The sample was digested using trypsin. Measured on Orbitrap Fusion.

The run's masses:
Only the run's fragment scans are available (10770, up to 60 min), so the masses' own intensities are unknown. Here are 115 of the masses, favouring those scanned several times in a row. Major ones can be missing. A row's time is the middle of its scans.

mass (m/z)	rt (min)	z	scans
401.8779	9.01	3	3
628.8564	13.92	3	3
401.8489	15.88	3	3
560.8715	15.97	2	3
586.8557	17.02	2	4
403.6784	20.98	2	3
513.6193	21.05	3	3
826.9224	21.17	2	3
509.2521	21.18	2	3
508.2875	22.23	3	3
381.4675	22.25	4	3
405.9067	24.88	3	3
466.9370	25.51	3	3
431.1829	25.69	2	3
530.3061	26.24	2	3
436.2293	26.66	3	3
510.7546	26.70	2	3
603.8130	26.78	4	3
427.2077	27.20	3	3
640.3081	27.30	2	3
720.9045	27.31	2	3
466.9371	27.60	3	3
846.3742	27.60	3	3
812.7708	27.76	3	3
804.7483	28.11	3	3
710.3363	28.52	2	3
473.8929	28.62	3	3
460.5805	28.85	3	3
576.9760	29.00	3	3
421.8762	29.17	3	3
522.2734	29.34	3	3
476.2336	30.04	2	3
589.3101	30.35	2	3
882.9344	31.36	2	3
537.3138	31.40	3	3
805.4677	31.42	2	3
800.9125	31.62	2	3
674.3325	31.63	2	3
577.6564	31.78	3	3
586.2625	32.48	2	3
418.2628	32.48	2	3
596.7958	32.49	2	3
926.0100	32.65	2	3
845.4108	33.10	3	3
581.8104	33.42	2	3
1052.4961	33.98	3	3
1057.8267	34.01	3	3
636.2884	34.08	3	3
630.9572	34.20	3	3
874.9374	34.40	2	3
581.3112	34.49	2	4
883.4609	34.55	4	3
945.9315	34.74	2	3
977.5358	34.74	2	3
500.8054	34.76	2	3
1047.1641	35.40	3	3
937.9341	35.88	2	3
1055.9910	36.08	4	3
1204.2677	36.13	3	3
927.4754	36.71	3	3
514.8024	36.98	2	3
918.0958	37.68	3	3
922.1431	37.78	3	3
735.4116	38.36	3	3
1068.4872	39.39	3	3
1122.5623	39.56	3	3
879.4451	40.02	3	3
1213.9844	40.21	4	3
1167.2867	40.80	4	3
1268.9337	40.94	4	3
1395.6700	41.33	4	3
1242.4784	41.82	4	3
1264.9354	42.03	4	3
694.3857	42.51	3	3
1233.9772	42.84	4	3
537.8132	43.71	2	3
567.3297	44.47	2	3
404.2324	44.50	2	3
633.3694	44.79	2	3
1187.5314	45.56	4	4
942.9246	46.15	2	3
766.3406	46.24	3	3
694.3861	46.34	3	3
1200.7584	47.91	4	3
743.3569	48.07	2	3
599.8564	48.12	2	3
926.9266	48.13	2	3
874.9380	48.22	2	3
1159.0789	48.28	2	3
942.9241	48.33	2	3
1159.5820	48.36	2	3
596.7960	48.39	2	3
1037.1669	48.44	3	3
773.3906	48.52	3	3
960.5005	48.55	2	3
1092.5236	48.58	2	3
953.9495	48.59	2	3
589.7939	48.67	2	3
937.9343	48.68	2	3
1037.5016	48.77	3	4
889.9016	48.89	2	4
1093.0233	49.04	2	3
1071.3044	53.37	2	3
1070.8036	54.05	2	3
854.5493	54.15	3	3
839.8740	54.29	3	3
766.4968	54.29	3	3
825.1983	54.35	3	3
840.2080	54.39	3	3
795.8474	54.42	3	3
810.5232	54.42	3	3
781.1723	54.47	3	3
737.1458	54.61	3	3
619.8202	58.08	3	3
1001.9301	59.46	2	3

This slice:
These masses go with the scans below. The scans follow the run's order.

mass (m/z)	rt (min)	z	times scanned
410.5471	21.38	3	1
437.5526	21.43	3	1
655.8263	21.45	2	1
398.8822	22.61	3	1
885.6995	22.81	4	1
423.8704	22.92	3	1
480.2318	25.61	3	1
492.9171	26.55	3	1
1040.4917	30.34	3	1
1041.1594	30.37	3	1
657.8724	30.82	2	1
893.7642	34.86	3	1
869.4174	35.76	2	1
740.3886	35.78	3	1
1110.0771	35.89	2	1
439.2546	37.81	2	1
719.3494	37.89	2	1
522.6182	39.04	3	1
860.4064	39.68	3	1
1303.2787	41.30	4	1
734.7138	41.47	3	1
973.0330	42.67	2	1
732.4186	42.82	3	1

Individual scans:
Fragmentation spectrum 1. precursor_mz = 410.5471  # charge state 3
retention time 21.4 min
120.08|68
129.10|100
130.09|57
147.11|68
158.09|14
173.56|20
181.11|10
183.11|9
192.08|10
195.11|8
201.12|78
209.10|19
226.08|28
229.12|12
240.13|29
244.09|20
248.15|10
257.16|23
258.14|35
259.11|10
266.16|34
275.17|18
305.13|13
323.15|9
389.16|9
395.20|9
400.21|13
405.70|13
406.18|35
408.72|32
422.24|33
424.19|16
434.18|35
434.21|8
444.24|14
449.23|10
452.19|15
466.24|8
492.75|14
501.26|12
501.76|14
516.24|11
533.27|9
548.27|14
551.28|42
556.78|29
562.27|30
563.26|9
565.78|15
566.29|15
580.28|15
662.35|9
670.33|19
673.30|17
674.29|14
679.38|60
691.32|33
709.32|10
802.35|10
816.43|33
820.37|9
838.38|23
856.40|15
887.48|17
Best candidate: VENAHKEFQK (secure, 99%)
Identified fragments: 147.11 is y1+; 275.17 is y2+; 422.24 is y3+; 551.28 is y4+; 679.38 is y5+; 816.43 is y6+; 408.72 is y6++; 887.48 is y7+; 444.24 is y7++; 501.26 is y8++; 565.78 is y9++; 229.12 is b2+; 129.10 is y1-H2O+; 130.09 is y1-NH3+; 257.16 is y2-H2O+; 258.14 is y2-NH3+; 533.27 is y4-H2O+; 662.35 is y5-NH3+; 400.21 is y6-NH3++; 492.75 is y8-NH3++; 556.78 is y9-H2O++; 201.12 is a2+; 181.11 is int. AH-CO; 209.10 is int. AH; 226.08 is int. EN-H2O; 244.09 is int. EN; 266.16 is int. HK; 323.15 is int. NAH; 395.20 is int. HKE; 452.19 is int. ENAH; 466.24 is int. AHKE; 120.08 is F immonium; 501.76 is y8++ isotope; 566.29 is y9++ isotope

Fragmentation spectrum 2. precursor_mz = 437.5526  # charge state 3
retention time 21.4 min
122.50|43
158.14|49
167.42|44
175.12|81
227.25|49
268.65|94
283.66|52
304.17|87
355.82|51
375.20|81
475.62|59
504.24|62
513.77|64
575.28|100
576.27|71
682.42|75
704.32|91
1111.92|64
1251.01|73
Best candidate: IRHEAEAEAER (secure, 99%)
Identified fragments: 175.12 is y1+; 375.20 is y3+; 504.24 is y4+; 575.28 is y5+; 704.32 is y6+; 268.65 is b4++; 304.17 is b5++

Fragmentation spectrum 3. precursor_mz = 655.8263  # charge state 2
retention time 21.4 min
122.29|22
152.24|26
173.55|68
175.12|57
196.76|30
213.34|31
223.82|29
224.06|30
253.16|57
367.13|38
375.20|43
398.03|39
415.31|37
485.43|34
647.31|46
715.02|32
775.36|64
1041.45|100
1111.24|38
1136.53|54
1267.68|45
Best candidate: IRHEAEAEAER (probable, 90%)
Identified fragments: 175.12 is y1+; 375.20 is y3+; 775.36 is y7+; 1041.45 is y9+; 1136.53 is b10+; 253.16 is b2-NH3+; 647.31 is p-NH3++

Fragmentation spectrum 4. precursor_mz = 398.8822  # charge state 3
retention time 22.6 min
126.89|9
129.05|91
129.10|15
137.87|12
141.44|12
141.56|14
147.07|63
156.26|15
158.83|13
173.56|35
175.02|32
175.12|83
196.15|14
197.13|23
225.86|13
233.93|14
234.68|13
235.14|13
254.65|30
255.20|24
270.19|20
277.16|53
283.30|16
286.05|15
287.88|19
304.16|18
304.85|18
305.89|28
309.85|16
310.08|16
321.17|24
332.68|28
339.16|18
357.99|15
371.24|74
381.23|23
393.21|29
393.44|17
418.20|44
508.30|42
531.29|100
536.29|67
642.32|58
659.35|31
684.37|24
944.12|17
Best candidate: RLEHQLNER (secure, 99%)
Identified fragments: 175.12 is y1+; 304.16 is y2+; 418.20 is y3+; 531.29 is y4+; 659.35 is y5+; 270.19 is b2+; 536.29 is b4+; 332.68 is b5++; 642.32 is y5-NH3+; 321.17 is y5-H2O++; 381.23 is b3-H2O+; 371.24 is a3+; 508.30 is a4+; 393.21 is p-NH3+++

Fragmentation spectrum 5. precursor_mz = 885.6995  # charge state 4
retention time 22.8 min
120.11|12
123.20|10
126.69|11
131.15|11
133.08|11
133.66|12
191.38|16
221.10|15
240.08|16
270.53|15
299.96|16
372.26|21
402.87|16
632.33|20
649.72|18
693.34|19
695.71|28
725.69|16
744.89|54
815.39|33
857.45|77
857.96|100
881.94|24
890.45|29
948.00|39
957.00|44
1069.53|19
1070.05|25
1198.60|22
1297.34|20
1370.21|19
Best candidate: APPRPHKAPAQHAEPQPTPEQQQQSSESQPKK (uncertain, 60%)
Identified fragments: 372.26 is y3+; 890.45 is y8+; 744.89 is b14++; 857.45 is b16++; 1069.53 is b20++; 693.34 is y12-NH3++; 857.96 is b16++ isotope

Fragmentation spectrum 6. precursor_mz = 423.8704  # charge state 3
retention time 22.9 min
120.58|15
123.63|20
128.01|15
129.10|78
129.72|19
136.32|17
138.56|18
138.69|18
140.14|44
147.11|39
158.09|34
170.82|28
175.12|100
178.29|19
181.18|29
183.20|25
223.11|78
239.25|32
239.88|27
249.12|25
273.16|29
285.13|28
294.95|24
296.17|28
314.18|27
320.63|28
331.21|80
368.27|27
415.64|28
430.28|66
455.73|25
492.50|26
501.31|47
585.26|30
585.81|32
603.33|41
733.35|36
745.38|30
Best candidate: SYHHDEAVGVR (secure, 99%)
Identified fragments: 175.12 is y1+; 331.21 is y3+; 430.28 is y4+; 501.31 is y5+; 745.38 is y7+; 320.63 is b5++; 158.09 is y1-NH3+; 314.18 is y3-NH3+; 223.11 is a2+

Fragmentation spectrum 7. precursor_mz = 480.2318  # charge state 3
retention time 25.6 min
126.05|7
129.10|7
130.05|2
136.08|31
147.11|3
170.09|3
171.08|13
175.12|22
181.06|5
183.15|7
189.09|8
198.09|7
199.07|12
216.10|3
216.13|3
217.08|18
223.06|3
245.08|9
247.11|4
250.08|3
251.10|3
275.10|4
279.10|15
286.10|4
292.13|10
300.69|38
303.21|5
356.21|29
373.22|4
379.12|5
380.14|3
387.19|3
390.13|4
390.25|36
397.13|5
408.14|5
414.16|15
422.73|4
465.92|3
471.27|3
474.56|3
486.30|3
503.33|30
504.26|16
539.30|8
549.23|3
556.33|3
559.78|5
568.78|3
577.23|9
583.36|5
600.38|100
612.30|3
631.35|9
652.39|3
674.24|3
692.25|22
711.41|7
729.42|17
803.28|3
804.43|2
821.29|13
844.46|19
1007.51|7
Best candidate: QSSEYDEPLSKR (secure, 99%)
Identified fragments: 175.12 is y1+; 303.21 is y2+; 390.25 is y3+; 503.33 is y4+; 600.38 is y5+; 300.69 is y5++; 729.42 is y6+; 844.46 is y7+; 422.73 is y7++; 1007.51 is y8+; 504.26 is y8++; 568.78 is y9++; 612.30 is y10++; 216.10 is b2+; 373.22 is y3-NH3+; 486.30 is y4-NH3+; 583.36 is y5-NH3+; 711.41 is y6-H2O+; 356.21 is y6-H2O++; 559.78 is y9-H2O++; 198.09 is b2-H2O+; 199.07 is b2-NH3+; 286.10 is b3-NH3+; 414.16 is b4-H2O+; 577.23 is b5-H2O+; 692.25 is b6-H2O+; 821.29 is b7-H2O+; 189.09 is int. SE-CO; 216.13 is int. SK; 217.08 is int. SE; 245.08 is int. DE; 251.10 is int. YD-CO; 279.10 is int. YD; 380.14 is int. SEY; 390.13 is int. EYD-H2O; 408.14 is int. EYD; 136.08 is Y immonium

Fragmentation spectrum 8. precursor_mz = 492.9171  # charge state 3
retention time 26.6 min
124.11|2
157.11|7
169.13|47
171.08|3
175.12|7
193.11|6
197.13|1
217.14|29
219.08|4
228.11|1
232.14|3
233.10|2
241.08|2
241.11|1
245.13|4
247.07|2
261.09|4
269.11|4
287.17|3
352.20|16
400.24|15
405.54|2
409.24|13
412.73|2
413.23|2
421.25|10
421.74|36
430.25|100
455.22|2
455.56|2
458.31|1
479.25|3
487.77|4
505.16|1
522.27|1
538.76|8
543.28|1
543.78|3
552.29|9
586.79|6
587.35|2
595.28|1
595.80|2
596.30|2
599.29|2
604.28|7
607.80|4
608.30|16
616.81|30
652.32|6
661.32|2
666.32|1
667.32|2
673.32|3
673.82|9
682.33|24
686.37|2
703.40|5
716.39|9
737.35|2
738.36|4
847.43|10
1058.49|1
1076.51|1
Best candidate: LMEEDPAFRRGR (secure, 99%)
Identified fragments: 175.12 is y1+; 232.14 is y2+; 430.25 is y7++; 487.77 is y8++; 552.29 is y9++; 616.81 is y10++; 682.33 is y11++; 455.22 is y11+++; 245.13 is b2+; 157.11 is y1-H2O+; 421.74 is y7-NH3++; 479.25 is y8-NH3++; 543.28 is y9-H2O++; 543.78 is y9-NH3++; 607.80 is y10-H2O++; 608.30 is y10-NH3++; 673.32 is y11-H2O++; 673.82 is y11-NH3++; 217.14 is a2+; 233.10 is int. ME-CO; 261.09 is int. ME; 505.16 is int. MEED; 455.56 is y11+++ isotope

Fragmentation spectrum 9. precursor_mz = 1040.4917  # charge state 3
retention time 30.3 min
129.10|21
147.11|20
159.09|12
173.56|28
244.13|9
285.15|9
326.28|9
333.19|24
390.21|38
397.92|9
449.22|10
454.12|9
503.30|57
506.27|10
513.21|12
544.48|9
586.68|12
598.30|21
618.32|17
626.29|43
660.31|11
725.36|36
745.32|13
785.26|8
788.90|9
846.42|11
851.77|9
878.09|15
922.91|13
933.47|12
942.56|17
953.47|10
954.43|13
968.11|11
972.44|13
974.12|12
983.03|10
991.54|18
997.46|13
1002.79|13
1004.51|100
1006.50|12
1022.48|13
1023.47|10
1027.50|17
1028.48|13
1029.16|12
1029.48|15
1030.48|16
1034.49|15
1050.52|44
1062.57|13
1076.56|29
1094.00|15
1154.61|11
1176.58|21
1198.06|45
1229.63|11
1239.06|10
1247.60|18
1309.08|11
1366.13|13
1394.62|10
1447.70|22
Best candidate: ISSSNHVGNSMTSQNKGDVDKSIDDIGWK (probable, 90%)
Identified fragments: 147.11 is y1+; 333.19 is y2+; 390.21 is y3+; 503.30 is y4+; 618.32 is y5+; 933.47 is y8+; 1176.58 is y10+; 1447.70 is y13+; 1198.06 is y22++; 1247.60 is y23++; 1002.79 is y28+++; 626.29 is b6+; 725.36 is b7+; 922.91 is b18++; 972.44 is b19++; 1094.00 is b21++; 1309.08 is b25++; 129.10 is y1-H2O+; 598.30 is a6+; 1034.49 is p-H2O+++; 159.09 is W immonium

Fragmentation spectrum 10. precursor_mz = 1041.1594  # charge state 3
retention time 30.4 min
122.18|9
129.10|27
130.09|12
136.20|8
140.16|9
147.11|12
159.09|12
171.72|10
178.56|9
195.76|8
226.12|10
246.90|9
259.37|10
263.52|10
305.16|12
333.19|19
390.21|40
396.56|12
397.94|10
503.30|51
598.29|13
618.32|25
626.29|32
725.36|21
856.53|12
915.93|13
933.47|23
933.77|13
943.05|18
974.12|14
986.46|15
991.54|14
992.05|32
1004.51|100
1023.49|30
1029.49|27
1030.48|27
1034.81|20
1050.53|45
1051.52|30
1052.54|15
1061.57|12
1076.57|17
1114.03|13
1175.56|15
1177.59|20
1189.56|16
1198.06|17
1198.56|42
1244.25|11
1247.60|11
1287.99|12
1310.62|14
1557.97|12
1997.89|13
Best candidate: ISSSNHVGNSMTSQNKGDVDKSIDDIGWK with an M+2 precursor (favoured, 65%); ISSSNHVGNSMTSQN(+0.98)KGDVDKSIDDIGWK with an M+1 precursor (outside chance, 15%); ISSSNHVGN(+0.98)SMTSQNKGDVDKSIDDIGWK with an M+1 precursor (outside chance, 10%)
Identified fragments for the leading candidate: 147.11 is y1+; 333.19 is y2+; 390.21 is y3+; 503.30 is y4+; 618.32 is y5+; 933.47 is y8+; 1061.57 is y9+; 1198.06 is y22++; 1247.60 is y23++; 626.29 is b6+; 725.36 is b7+; 129.10 is y1-H2O+; 130.09 is y1-NH3+; 598.29 is a6+; 1034.81 is p-NH3+++; 159.09 is W immonium; 1198.56 is y22++ isotope

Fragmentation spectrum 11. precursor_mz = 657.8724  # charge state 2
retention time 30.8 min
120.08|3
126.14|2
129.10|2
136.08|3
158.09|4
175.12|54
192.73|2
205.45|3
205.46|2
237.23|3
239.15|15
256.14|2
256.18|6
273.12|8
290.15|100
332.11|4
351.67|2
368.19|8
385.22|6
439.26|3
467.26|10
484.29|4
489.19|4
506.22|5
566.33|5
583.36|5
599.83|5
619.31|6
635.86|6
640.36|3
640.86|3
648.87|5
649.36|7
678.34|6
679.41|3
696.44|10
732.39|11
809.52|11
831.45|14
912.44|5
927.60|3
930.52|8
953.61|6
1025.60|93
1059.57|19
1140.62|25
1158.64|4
Best candidate: VREVVLLTDDR (secure, 99%)
Identified fragments: 175.12 is y1+; 290.15 is y2+; 506.22 is y4+; 619.31 is y5+; 732.39 is y6+; 831.45 is y7+; 930.52 is y8+; 1059.57 is y9+; 256.18 is b2+; 385.22 is b3+; 484.29 is b4+; 583.36 is b5+; 696.44 is b6+; 809.52 is b7+; 1025.60 is b9+; 1140.62 is b10+; 158.09 is y1-NH3+; 273.12 is y2-NH3+; 489.19 is y4-NH3+; 599.83 is y10-NH3++; 239.15 is b2-NH3+; 368.19 is b3-NH3+; 467.26 is b4-NH3+; 566.33 is b5-NH3+; 679.41 is b6-NH3+; 648.87 is p-H2O++; 649.36 is p-NH3++; 332.11 is int. TDD

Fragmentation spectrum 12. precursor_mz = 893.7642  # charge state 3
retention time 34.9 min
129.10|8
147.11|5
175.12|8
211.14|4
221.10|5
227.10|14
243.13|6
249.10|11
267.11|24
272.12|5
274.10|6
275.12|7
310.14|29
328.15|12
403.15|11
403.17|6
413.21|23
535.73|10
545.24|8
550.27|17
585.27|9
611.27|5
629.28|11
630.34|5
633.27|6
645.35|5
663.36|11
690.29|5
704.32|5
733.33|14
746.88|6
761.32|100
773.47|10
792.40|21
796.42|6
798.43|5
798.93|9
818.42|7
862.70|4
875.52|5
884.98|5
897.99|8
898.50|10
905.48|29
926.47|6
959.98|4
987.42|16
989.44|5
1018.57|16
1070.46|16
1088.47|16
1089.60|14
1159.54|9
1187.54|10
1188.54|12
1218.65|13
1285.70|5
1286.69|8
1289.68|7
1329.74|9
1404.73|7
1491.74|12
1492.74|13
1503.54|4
Best candidate: RMDETGAPETVSDAEALLELHHEK with an M+1 precursor (secure, 99%)
Identified fragments: 147.11 is y1+; 413.21 is y3+; 550.27 is y4+; 663.36 is y5+; 792.40 is y6+; 905.48 is y7+; 1018.57 is y8+; 1089.60 is y9+; 1218.65 is y10+; 1289.68 is y11+; 645.35 is y11++; 1491.74 is y13+; 403.17 is b3+; 633.27 is b5+; 690.29 is b6+; 761.32 is b7+; 987.42 is b9+; 1088.47 is b10+; 1187.54 is b11+; 129.10 is y1-H2O+; 1070.46 is b10-H2O+; 535.73 is b10-H2O++; 585.27 is b11-H2O++; 629.28 is b12-NH3++; 733.33 is a7+; 1159.54 is a11+; 227.10 is int. PE; 243.13 is int. LE; 249.10 is int. HE-H2O; 267.11 is int. HE; 272.12 is int. AEA; 274.10 is int. SDA; 275.12 is int. HH; 310.14 is int. PET-H2O; 328.15 is int. PET; 403.15 is int. DETG; 1188.54 is b11+ isotope; 1492.74 is y13+ isotope

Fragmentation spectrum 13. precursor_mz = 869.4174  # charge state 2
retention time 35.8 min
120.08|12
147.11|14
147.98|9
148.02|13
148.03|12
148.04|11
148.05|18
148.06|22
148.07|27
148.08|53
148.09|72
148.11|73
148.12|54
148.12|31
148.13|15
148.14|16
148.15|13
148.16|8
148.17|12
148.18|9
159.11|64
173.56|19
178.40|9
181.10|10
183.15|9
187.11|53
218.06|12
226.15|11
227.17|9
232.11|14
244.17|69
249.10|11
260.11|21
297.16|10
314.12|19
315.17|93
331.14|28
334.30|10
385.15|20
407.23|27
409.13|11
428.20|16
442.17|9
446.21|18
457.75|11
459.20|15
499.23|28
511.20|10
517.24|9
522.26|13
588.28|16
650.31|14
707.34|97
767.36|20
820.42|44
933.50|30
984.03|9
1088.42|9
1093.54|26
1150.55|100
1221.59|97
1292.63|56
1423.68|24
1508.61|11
Best candidate: SVQMAAGC(+57.02)IIGQDYPK (secure, 99%)
Identified fragments: 147.11 is y1+; 244.17 is y2+; 407.23 is y3+; 522.26 is y4+; 650.31 is y5+; 707.34 is y6+; 820.42 is y7+; 933.50 is y8+; 1093.54 is y9+; 1150.55 is y10+; 1221.59 is y11+; 1292.63 is y12+; 1423.68 is y13+; 187.11 is b2+; 315.17 is b3+; 446.21 is b4+; 517.24 is b5+; 588.28 is b6+; 226.15 is y2-H2O+; 767.36 is y14-H2O++; 297.16 is b3-H2O+; 428.20 is b4-H2O+; 499.23 is b5-H2O+; 159.11 is a2+; 218.06 is int. GC(+57.02); 227.17 is int. II; 232.11 is int. QM-CO; 260.11 is int. QM; 331.14 is int. QMA

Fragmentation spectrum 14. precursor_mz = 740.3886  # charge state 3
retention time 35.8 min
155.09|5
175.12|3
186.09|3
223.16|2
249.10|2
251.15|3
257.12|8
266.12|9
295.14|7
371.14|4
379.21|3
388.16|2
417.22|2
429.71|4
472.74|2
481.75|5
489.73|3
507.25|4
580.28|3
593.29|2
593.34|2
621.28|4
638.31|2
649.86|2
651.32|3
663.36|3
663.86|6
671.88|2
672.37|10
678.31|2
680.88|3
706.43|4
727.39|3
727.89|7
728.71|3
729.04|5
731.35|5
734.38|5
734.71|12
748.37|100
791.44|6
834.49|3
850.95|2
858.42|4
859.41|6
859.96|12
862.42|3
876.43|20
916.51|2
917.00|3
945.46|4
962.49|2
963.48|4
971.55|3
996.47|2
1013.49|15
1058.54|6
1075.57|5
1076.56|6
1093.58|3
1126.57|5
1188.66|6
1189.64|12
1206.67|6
Best candidate: QGAMLHGLATLLHQPAYNQR (secure, 99%)
Identified fragments: 175.12 is y1+; 417.22 is y3+; 580.28 is y4+; 651.32 is y5+; 748.37 is y6+; 876.43 is y7+; 1013.49 is y8+; 507.25 is y8++; 1126.57 is y9+; 859.96 is y15++; 186.09 is b2+; 257.12 is b3+; 388.16 is b4+; 638.31 is b6+; 1093.58 is b11+; 1206.67 is b12+; 672.37 is b13++; 731.35 is y6-NH3+; 859.41 is y7-NH3+; 996.47 is y8-NH3+; 850.95 is y15-H2O++; 371.14 is b4-NH3+; 621.28 is b6-NH3+; 678.31 is b7-NH3+; 862.42 is b9-NH3+; 962.49 is b10-H2O+; 963.48 is b10-NH3+; 481.75 is b10-H2O++; 1075.57 is b11-H2O+; 1076.56 is b11-NH3+; 1188.66 is b12-H2O+; 1189.64 is b12-NH3+; 663.36 is b13-H2O++; 663.86 is b13-NH3++; 727.39 is b14-H2O++; 727.89 is b14-NH3++; 734.38 is p-H2O+++; 734.71 is p-NH3+++; 223.16 is int. LH-CO; 251.15 is int. LH; 266.12 is int. HQ; 379.21 is int. LHQ

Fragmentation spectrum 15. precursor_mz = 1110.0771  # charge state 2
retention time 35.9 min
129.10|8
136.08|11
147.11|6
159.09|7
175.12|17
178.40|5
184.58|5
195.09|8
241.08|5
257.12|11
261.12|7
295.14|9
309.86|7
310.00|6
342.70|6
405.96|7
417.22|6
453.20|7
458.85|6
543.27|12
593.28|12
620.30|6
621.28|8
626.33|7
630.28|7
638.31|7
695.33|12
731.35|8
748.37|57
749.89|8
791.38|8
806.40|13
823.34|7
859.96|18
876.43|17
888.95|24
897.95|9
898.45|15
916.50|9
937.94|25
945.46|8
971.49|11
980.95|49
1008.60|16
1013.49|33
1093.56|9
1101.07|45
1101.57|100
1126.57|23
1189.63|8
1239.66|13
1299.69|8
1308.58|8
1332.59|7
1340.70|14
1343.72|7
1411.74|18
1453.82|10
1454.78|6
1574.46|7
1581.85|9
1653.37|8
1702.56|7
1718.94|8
Same neutral mass as scan 14, at another charge and at about the same time. Shared peaks include that scan's b6+, y1+, y3+, y6+, y7+, y8+, y9+ and y15++.
Best candidate: QGAMLHGLATLLHQPAYNQR (secure, 99%)
Identified fragments: 175.12 is y1+; 417.22 is y3+; 748.37 is y6+; 876.43 is y7+; 1013.49 is y8+; 1126.57 is y9+; 1239.66 is y10+; 1340.70 is y11+; 1411.74 is y12+; 1581.85 is y14+; 859.96 is y15++; 916.50 is y16++; 257.12 is b3+; 638.31 is b6+; 695.33 is b7+; 1343.72 is b13+; 731.35 is y6-NH3+; 620.30 is b6-H2O+; 621.28 is b6-NH3+; 791.38 is b8-NH3+; 1189.63 is b12-NH3+; 1101.07 is p-H2O++; 1101.57 is p-NH3++; 195.09 is int. HG; 136.08 is Y immonium

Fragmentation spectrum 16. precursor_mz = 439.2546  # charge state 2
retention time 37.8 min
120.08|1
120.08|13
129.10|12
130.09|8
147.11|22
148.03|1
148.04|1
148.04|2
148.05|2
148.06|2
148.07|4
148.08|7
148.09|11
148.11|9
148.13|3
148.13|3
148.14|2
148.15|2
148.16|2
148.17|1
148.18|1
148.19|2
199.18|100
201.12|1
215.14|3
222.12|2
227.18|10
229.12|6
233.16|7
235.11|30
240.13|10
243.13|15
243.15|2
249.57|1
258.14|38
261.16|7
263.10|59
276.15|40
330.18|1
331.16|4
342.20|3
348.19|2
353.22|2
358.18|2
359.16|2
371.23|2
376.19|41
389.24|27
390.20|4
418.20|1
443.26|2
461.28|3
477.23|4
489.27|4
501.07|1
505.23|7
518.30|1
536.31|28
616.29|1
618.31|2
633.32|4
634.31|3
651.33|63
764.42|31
Best candidate: LIDFLEK (secure, 99%)
Identified fragments: 147.11 is y1+; 276.15 is y2+; 389.24 is y3+; 536.31 is y4+; 651.33 is y5+; 764.42 is y6+; 227.18 is b2+; 342.20 is b3+; 489.27 is b4+; 129.10 is y1-H2O+; 130.09 is y1-NH3+; 258.14 is y2-H2O+; 371.23 is y3-H2O+; 518.30 is y4-H2O+; 633.32 is y5-H2O+; 634.31 is y5-NH3+; 199.18 is a2+; 461.28 is a4+; 201.12 is int. ID-CO; 215.14 is int. LE-CO; 229.12 is int. ID; 233.16 is int. FL-CO; 235.11 is int. DF-CO; 243.13 is int. LE; 261.16 is int. FL; 263.10 is int. DF; 376.19 is int. IDF; 390.20 is int. FLE; 505.23 is int. DFLE; 120.08 is F immonium

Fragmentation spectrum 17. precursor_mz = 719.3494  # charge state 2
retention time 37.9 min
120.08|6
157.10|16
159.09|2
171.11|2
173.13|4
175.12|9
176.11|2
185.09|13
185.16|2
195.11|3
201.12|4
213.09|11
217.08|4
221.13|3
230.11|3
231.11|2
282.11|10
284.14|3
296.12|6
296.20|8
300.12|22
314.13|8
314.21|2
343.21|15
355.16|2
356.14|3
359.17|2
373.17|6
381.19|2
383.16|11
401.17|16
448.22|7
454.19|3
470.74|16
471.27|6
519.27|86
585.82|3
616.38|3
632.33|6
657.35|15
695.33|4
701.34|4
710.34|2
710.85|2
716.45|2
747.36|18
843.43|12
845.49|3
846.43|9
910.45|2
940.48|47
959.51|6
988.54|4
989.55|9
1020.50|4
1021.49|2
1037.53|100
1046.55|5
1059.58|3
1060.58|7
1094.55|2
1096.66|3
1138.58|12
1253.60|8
Best candidate: SPDTPPWWQPAR (secure, 99%)
Identified fragments: 175.12 is y1+; 343.21 is y3+; 471.27 is y4+; 657.35 is y5+; 843.43 is y6+; 940.48 is y7+; 470.74 is y7++; 1037.53 is y8+; 519.27 is y8++; 1138.58 is y9+; 1253.60 is y10+; 185.09 is b2+; 300.12 is b3+; 401.17 is b4+; 1020.50 is y8-NH3+; 282.11 is b3-H2O+; 383.16 is b4-H2O+; 157.10 is a2+; 373.17 is a4+; 710.34 is p-H2O++; 195.11 is int. PP; 213.09 is int. PD; 217.08 is int. DT; 284.14 is int. PW; 296.12 is int. PDT-H2O; 314.13 is int. PDT; 381.19 is int. PPW; 695.33 is int. PPWWQ; 159.09 is W immonium; 710.85 is p-H2O++ isotope

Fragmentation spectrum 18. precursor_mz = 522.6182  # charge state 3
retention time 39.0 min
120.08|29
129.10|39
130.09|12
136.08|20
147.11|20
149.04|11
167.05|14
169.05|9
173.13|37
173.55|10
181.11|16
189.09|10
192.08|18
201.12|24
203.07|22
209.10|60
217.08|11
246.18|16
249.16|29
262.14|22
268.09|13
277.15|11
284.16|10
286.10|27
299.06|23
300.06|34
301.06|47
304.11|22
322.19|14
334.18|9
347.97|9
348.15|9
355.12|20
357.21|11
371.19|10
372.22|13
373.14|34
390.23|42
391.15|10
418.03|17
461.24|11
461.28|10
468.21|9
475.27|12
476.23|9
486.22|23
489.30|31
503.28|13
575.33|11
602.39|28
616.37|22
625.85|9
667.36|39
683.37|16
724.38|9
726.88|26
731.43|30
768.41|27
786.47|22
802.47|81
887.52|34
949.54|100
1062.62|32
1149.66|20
Best candidate: ISDTSLFAELVKDK (secure, 99%)
Identified fragments: 147.11 is y1+; 262.14 is y2+; 390.23 is y3+; 489.30 is y4+; 602.39 is y5+; 731.43 is y6+; 802.47 is y7+; 949.54 is y8+; 475.27 is y8++; 1062.62 is y9+; 1149.66 is y10+; 575.33 is y10++; 625.85 is y11++; 683.37 is y12++; 726.88 is y13++; 201.12 is b2+; 129.10 is y1-H2O+; 130.09 is y1-NH3+; 372.22 is y3-H2O+; 357.21 is y6-H2O++; 486.22 is b5-H2O+; 173.13 is a2+; 189.09 is int. TS; 203.07 is int. SD; 217.08 is int. DT; 286.10 is int. SDT-H2O; 304.11 is int. SDT; 348.15 is int. FAE; 391.15 is int. SDTS; 461.24 is int. LFAE; 120.08 is F immonium

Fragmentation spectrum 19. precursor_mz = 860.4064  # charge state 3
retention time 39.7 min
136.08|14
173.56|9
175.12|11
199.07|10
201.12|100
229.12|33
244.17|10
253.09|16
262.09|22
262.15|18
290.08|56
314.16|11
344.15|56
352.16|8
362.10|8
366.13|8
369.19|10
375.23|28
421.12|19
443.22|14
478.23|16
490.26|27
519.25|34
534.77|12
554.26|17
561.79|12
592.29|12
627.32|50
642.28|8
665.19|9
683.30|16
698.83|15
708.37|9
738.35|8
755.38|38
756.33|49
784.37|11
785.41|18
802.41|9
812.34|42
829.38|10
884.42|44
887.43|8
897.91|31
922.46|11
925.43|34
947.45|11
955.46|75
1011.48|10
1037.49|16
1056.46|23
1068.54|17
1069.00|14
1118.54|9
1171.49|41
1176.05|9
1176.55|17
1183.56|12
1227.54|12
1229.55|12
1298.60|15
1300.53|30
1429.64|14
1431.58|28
Best candidate: DIDVDKVHDIMDDIAEQHDISR (secure, 99%)
Identified fragments: 175.12 is y1+; 262.15 is y2+; 375.23 is y3+; 490.26 is y4+; 627.32 is y5+; 314.16 is y5++; 755.38 is y6+; 884.42 is y7+; 955.46 is y8+; 478.23 is y8++; 1068.54 is y9+; 534.77 is y9++; 1183.56 is y10+; 592.29 is y10++; 1298.60 is y11+; 1429.64 is y12+; 829.38 is y14++; 897.91 is y15++; 947.45 is y16++; 1011.48 is y17++; 1069.00 is y18++; 1118.54 is y19++; 1176.05 is y20++; 784.37 is y20+++; 229.12 is b2+; 344.15 is b3+; 443.22 is b4+; 785.41 is b7+; 922.46 is b8+; 1037.49 is b9+; 519.25 is b9++; 698.83 is b12++; 756.33 is b13++; 738.35 is y6-NH3+; 369.19 is y6-H2O++; 201.12 is a2+; 253.09 is int. HD; 352.16 is int. VHD; 362.10 is int. MDD; 1176.55 is y20++ isotope

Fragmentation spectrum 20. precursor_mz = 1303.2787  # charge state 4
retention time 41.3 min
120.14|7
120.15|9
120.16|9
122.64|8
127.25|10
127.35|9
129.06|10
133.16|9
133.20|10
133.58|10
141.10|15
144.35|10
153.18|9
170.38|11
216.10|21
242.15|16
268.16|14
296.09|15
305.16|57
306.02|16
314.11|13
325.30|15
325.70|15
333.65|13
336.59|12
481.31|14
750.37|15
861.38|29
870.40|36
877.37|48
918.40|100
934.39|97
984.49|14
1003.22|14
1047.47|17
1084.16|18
Best candidate: unidentified

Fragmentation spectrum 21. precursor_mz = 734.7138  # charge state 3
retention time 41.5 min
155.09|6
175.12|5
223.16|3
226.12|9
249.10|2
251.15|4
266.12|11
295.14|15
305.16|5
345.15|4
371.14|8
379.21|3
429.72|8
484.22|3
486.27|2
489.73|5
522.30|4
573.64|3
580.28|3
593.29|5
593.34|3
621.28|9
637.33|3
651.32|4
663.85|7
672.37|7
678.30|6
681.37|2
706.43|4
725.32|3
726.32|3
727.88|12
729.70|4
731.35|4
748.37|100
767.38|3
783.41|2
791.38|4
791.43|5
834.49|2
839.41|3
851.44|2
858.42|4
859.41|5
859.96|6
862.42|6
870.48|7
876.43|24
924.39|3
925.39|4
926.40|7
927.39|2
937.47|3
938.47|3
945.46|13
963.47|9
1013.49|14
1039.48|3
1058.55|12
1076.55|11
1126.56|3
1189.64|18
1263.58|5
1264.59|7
Relative to scan 15, this peptide measures about 17.02 Da lighter. The peaks in common include that scan's y1+, y6+, y7+, y8+ and y15++. Moved by the same mass: scan 15's b6+ to 621.28, b7+ to 678.30.
Best candidate: (-17.03)-QGAMLHGLATLLHQPAYNQR (secure, 99%)
Identified fragments: 175.12 is y1+; 580.28 is y4+; 651.32 is y5+; 748.37 is y6+; 876.43 is y7+; 1013.49 is y8+; 791.43 is y14++; 859.96 is y15++; 371.14 is b4+; 484.22 is b5+; 621.28 is b6+; 678.30 is b7+; 791.38 is b8+; 862.42 is b9+; 963.47 is b10+; 1076.55 is b11+; 1189.64 is b12+; 663.85 is b13++; 727.88 is b14++; 731.35 is y6-NH3+; 859.41 is y7-NH3+; 851.44 is y15-NH3++; 945.46 is b10-H2O+; 1058.55 is b11-H2O+; 593.29 is a6+; 223.16 is int. LH-CO; 226.12 is int. QP; 251.15 is int. LH; 266.12 is int. HQ; 379.21 is int. LHQ
Probable co-eluting peptide: QEPGQQGIVPQLC(+57.02)EDLFSR, 3+, precursor 734.36. Ions: 522.30 is y4+; 637.33 is y5+; 725.32 is b7+; 926.40 is y7+; 937.47 is b9+; 1264.59 is y10+

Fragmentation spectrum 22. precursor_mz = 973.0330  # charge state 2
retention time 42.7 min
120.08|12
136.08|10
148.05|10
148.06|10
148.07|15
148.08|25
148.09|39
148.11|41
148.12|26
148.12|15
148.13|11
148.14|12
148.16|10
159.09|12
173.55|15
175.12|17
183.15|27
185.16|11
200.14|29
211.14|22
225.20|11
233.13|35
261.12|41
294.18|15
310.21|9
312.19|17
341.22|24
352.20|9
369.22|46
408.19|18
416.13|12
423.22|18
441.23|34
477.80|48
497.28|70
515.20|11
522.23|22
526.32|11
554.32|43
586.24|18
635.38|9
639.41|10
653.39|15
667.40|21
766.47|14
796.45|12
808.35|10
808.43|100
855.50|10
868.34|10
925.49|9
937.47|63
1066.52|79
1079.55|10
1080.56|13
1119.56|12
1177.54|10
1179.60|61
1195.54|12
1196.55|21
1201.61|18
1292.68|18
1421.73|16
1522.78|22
Best candidate: VLPLTELLEEPVDQPPR (secure, 99%)
Identified fragments: 175.12 is y1+; 369.22 is y3+; 497.28 is y4+; 808.43 is y7+; 937.47 is y8+; 1066.52 is y9+; 1179.60 is y10+; 1292.68 is y11+; 1421.73 is y12+; 1522.78 is y13+; 310.21 is b3+; 653.39 is b6+; 766.47 is b7+; 352.20 is y3-NH3+; 635.38 is b6-H2O+; 185.16 is a2+; 294.18 is int. PLT-H2O; 312.19 is int. PLT; 441.23 is int. PLTE; 554.32 is int. PLTEL; 667.40 is int. PLTELL

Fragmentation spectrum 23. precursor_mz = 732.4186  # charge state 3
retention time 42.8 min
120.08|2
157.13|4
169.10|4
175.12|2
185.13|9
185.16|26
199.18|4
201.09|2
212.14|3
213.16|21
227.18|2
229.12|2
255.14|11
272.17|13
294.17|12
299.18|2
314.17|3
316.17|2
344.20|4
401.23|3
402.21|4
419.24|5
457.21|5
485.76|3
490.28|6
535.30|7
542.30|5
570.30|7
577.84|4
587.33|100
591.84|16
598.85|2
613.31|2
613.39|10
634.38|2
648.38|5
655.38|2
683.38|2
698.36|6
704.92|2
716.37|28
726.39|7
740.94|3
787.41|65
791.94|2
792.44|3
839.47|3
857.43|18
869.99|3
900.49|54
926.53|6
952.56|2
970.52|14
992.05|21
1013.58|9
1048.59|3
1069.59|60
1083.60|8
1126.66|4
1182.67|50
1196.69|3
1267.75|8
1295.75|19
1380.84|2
Best candidate: VLMLRPPFDLILAEPAFPR (secure, 99%)
Identified fragments: 175.12 is y1+; 272.17 is y2+; 419.24 is y3+; 490.28 is y4+; 587.33 is y5+; 294.17 is y5++; 716.37 is y6+; 787.41 is y7+; 900.49 is y8+; 1013.58 is y9+; 1126.66 is y10+; 791.94 is y14++; 869.99 is y15++; 926.53 is y16++; 992.05 is y17++; 1048.59 is y18++; 213.16 is b2+; 344.20 is b3+; 613.39 is b5+; 1069.59 is b9+; 535.30 is b9++; 1182.67 is b10+; 591.84 is b10++; 1295.75 is b11+; 648.38 is b11++; 704.92 is b12++; 255.14 is y2-NH3+; 401.23 is y3-H2O+; 402.21 is y3-NH3+; 570.30 is y5-NH3+; 698.36 is y6-H2O+; 185.16 is a2+; 1267.75 is a11+; 157.13 is int. LA-CO; 169.10 is int. PA; 185.13 is int. LA; 199.18 is int. LI-CO; 201.09 is int. AE; 227.18 is int. LI; 229.12 is int. DL; 314.17 is int. LAE; 316.17 is int. PAF; 457.21 is int. PPFD; 683.38 is int. PPFDLI; 120.08 is F immonium; 792.44 is y14++ isotope

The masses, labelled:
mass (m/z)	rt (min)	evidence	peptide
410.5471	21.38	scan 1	VENAHKEFQK
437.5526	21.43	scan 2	IRHEAEAEAER
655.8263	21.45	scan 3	IRHEAEAEAER
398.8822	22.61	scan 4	RLEHQLNER
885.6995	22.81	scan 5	APPRPHKAPAQHAEPQPTPEQQQQSSESQPKK (uncertain)
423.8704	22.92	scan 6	SYHHDEAVGVR
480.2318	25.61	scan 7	QSSEYDEPLSKR
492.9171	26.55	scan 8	LMEEDPAFRRGR
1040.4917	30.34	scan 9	ISSSNHVGNSMTSQNKGDVDKSIDDIGWK
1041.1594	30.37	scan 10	ISSSNHVGNSMTSQNKGDVDKSIDDIGWK with an M+2 precursor (uncertain)
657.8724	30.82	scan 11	VREVVLLTDDR
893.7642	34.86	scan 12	RMDETGAPETVSDAEALLELHHEK with an M+1 precursor
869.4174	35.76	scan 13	SVQMAAGC(+57.02)IIGQDYPK
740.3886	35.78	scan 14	QGAMLHGLATLLHQPAYNQR
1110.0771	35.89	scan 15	QGAMLHGLATLLHQPAYNQR
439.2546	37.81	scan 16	LIDFLEK
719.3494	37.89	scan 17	SPDTPPWWQPAR
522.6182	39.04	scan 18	ISDTSLFAELVKDK
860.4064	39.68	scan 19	DIDVDKVHDIMDDIAEQHDISR
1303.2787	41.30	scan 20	unlabelled
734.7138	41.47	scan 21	(-17.03)-QGAMLHGLATLLHQPAYNQR
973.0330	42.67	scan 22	VLPLTELLEEPVDQPPR
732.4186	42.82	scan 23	VLMLRPPFDLILAEPAFPR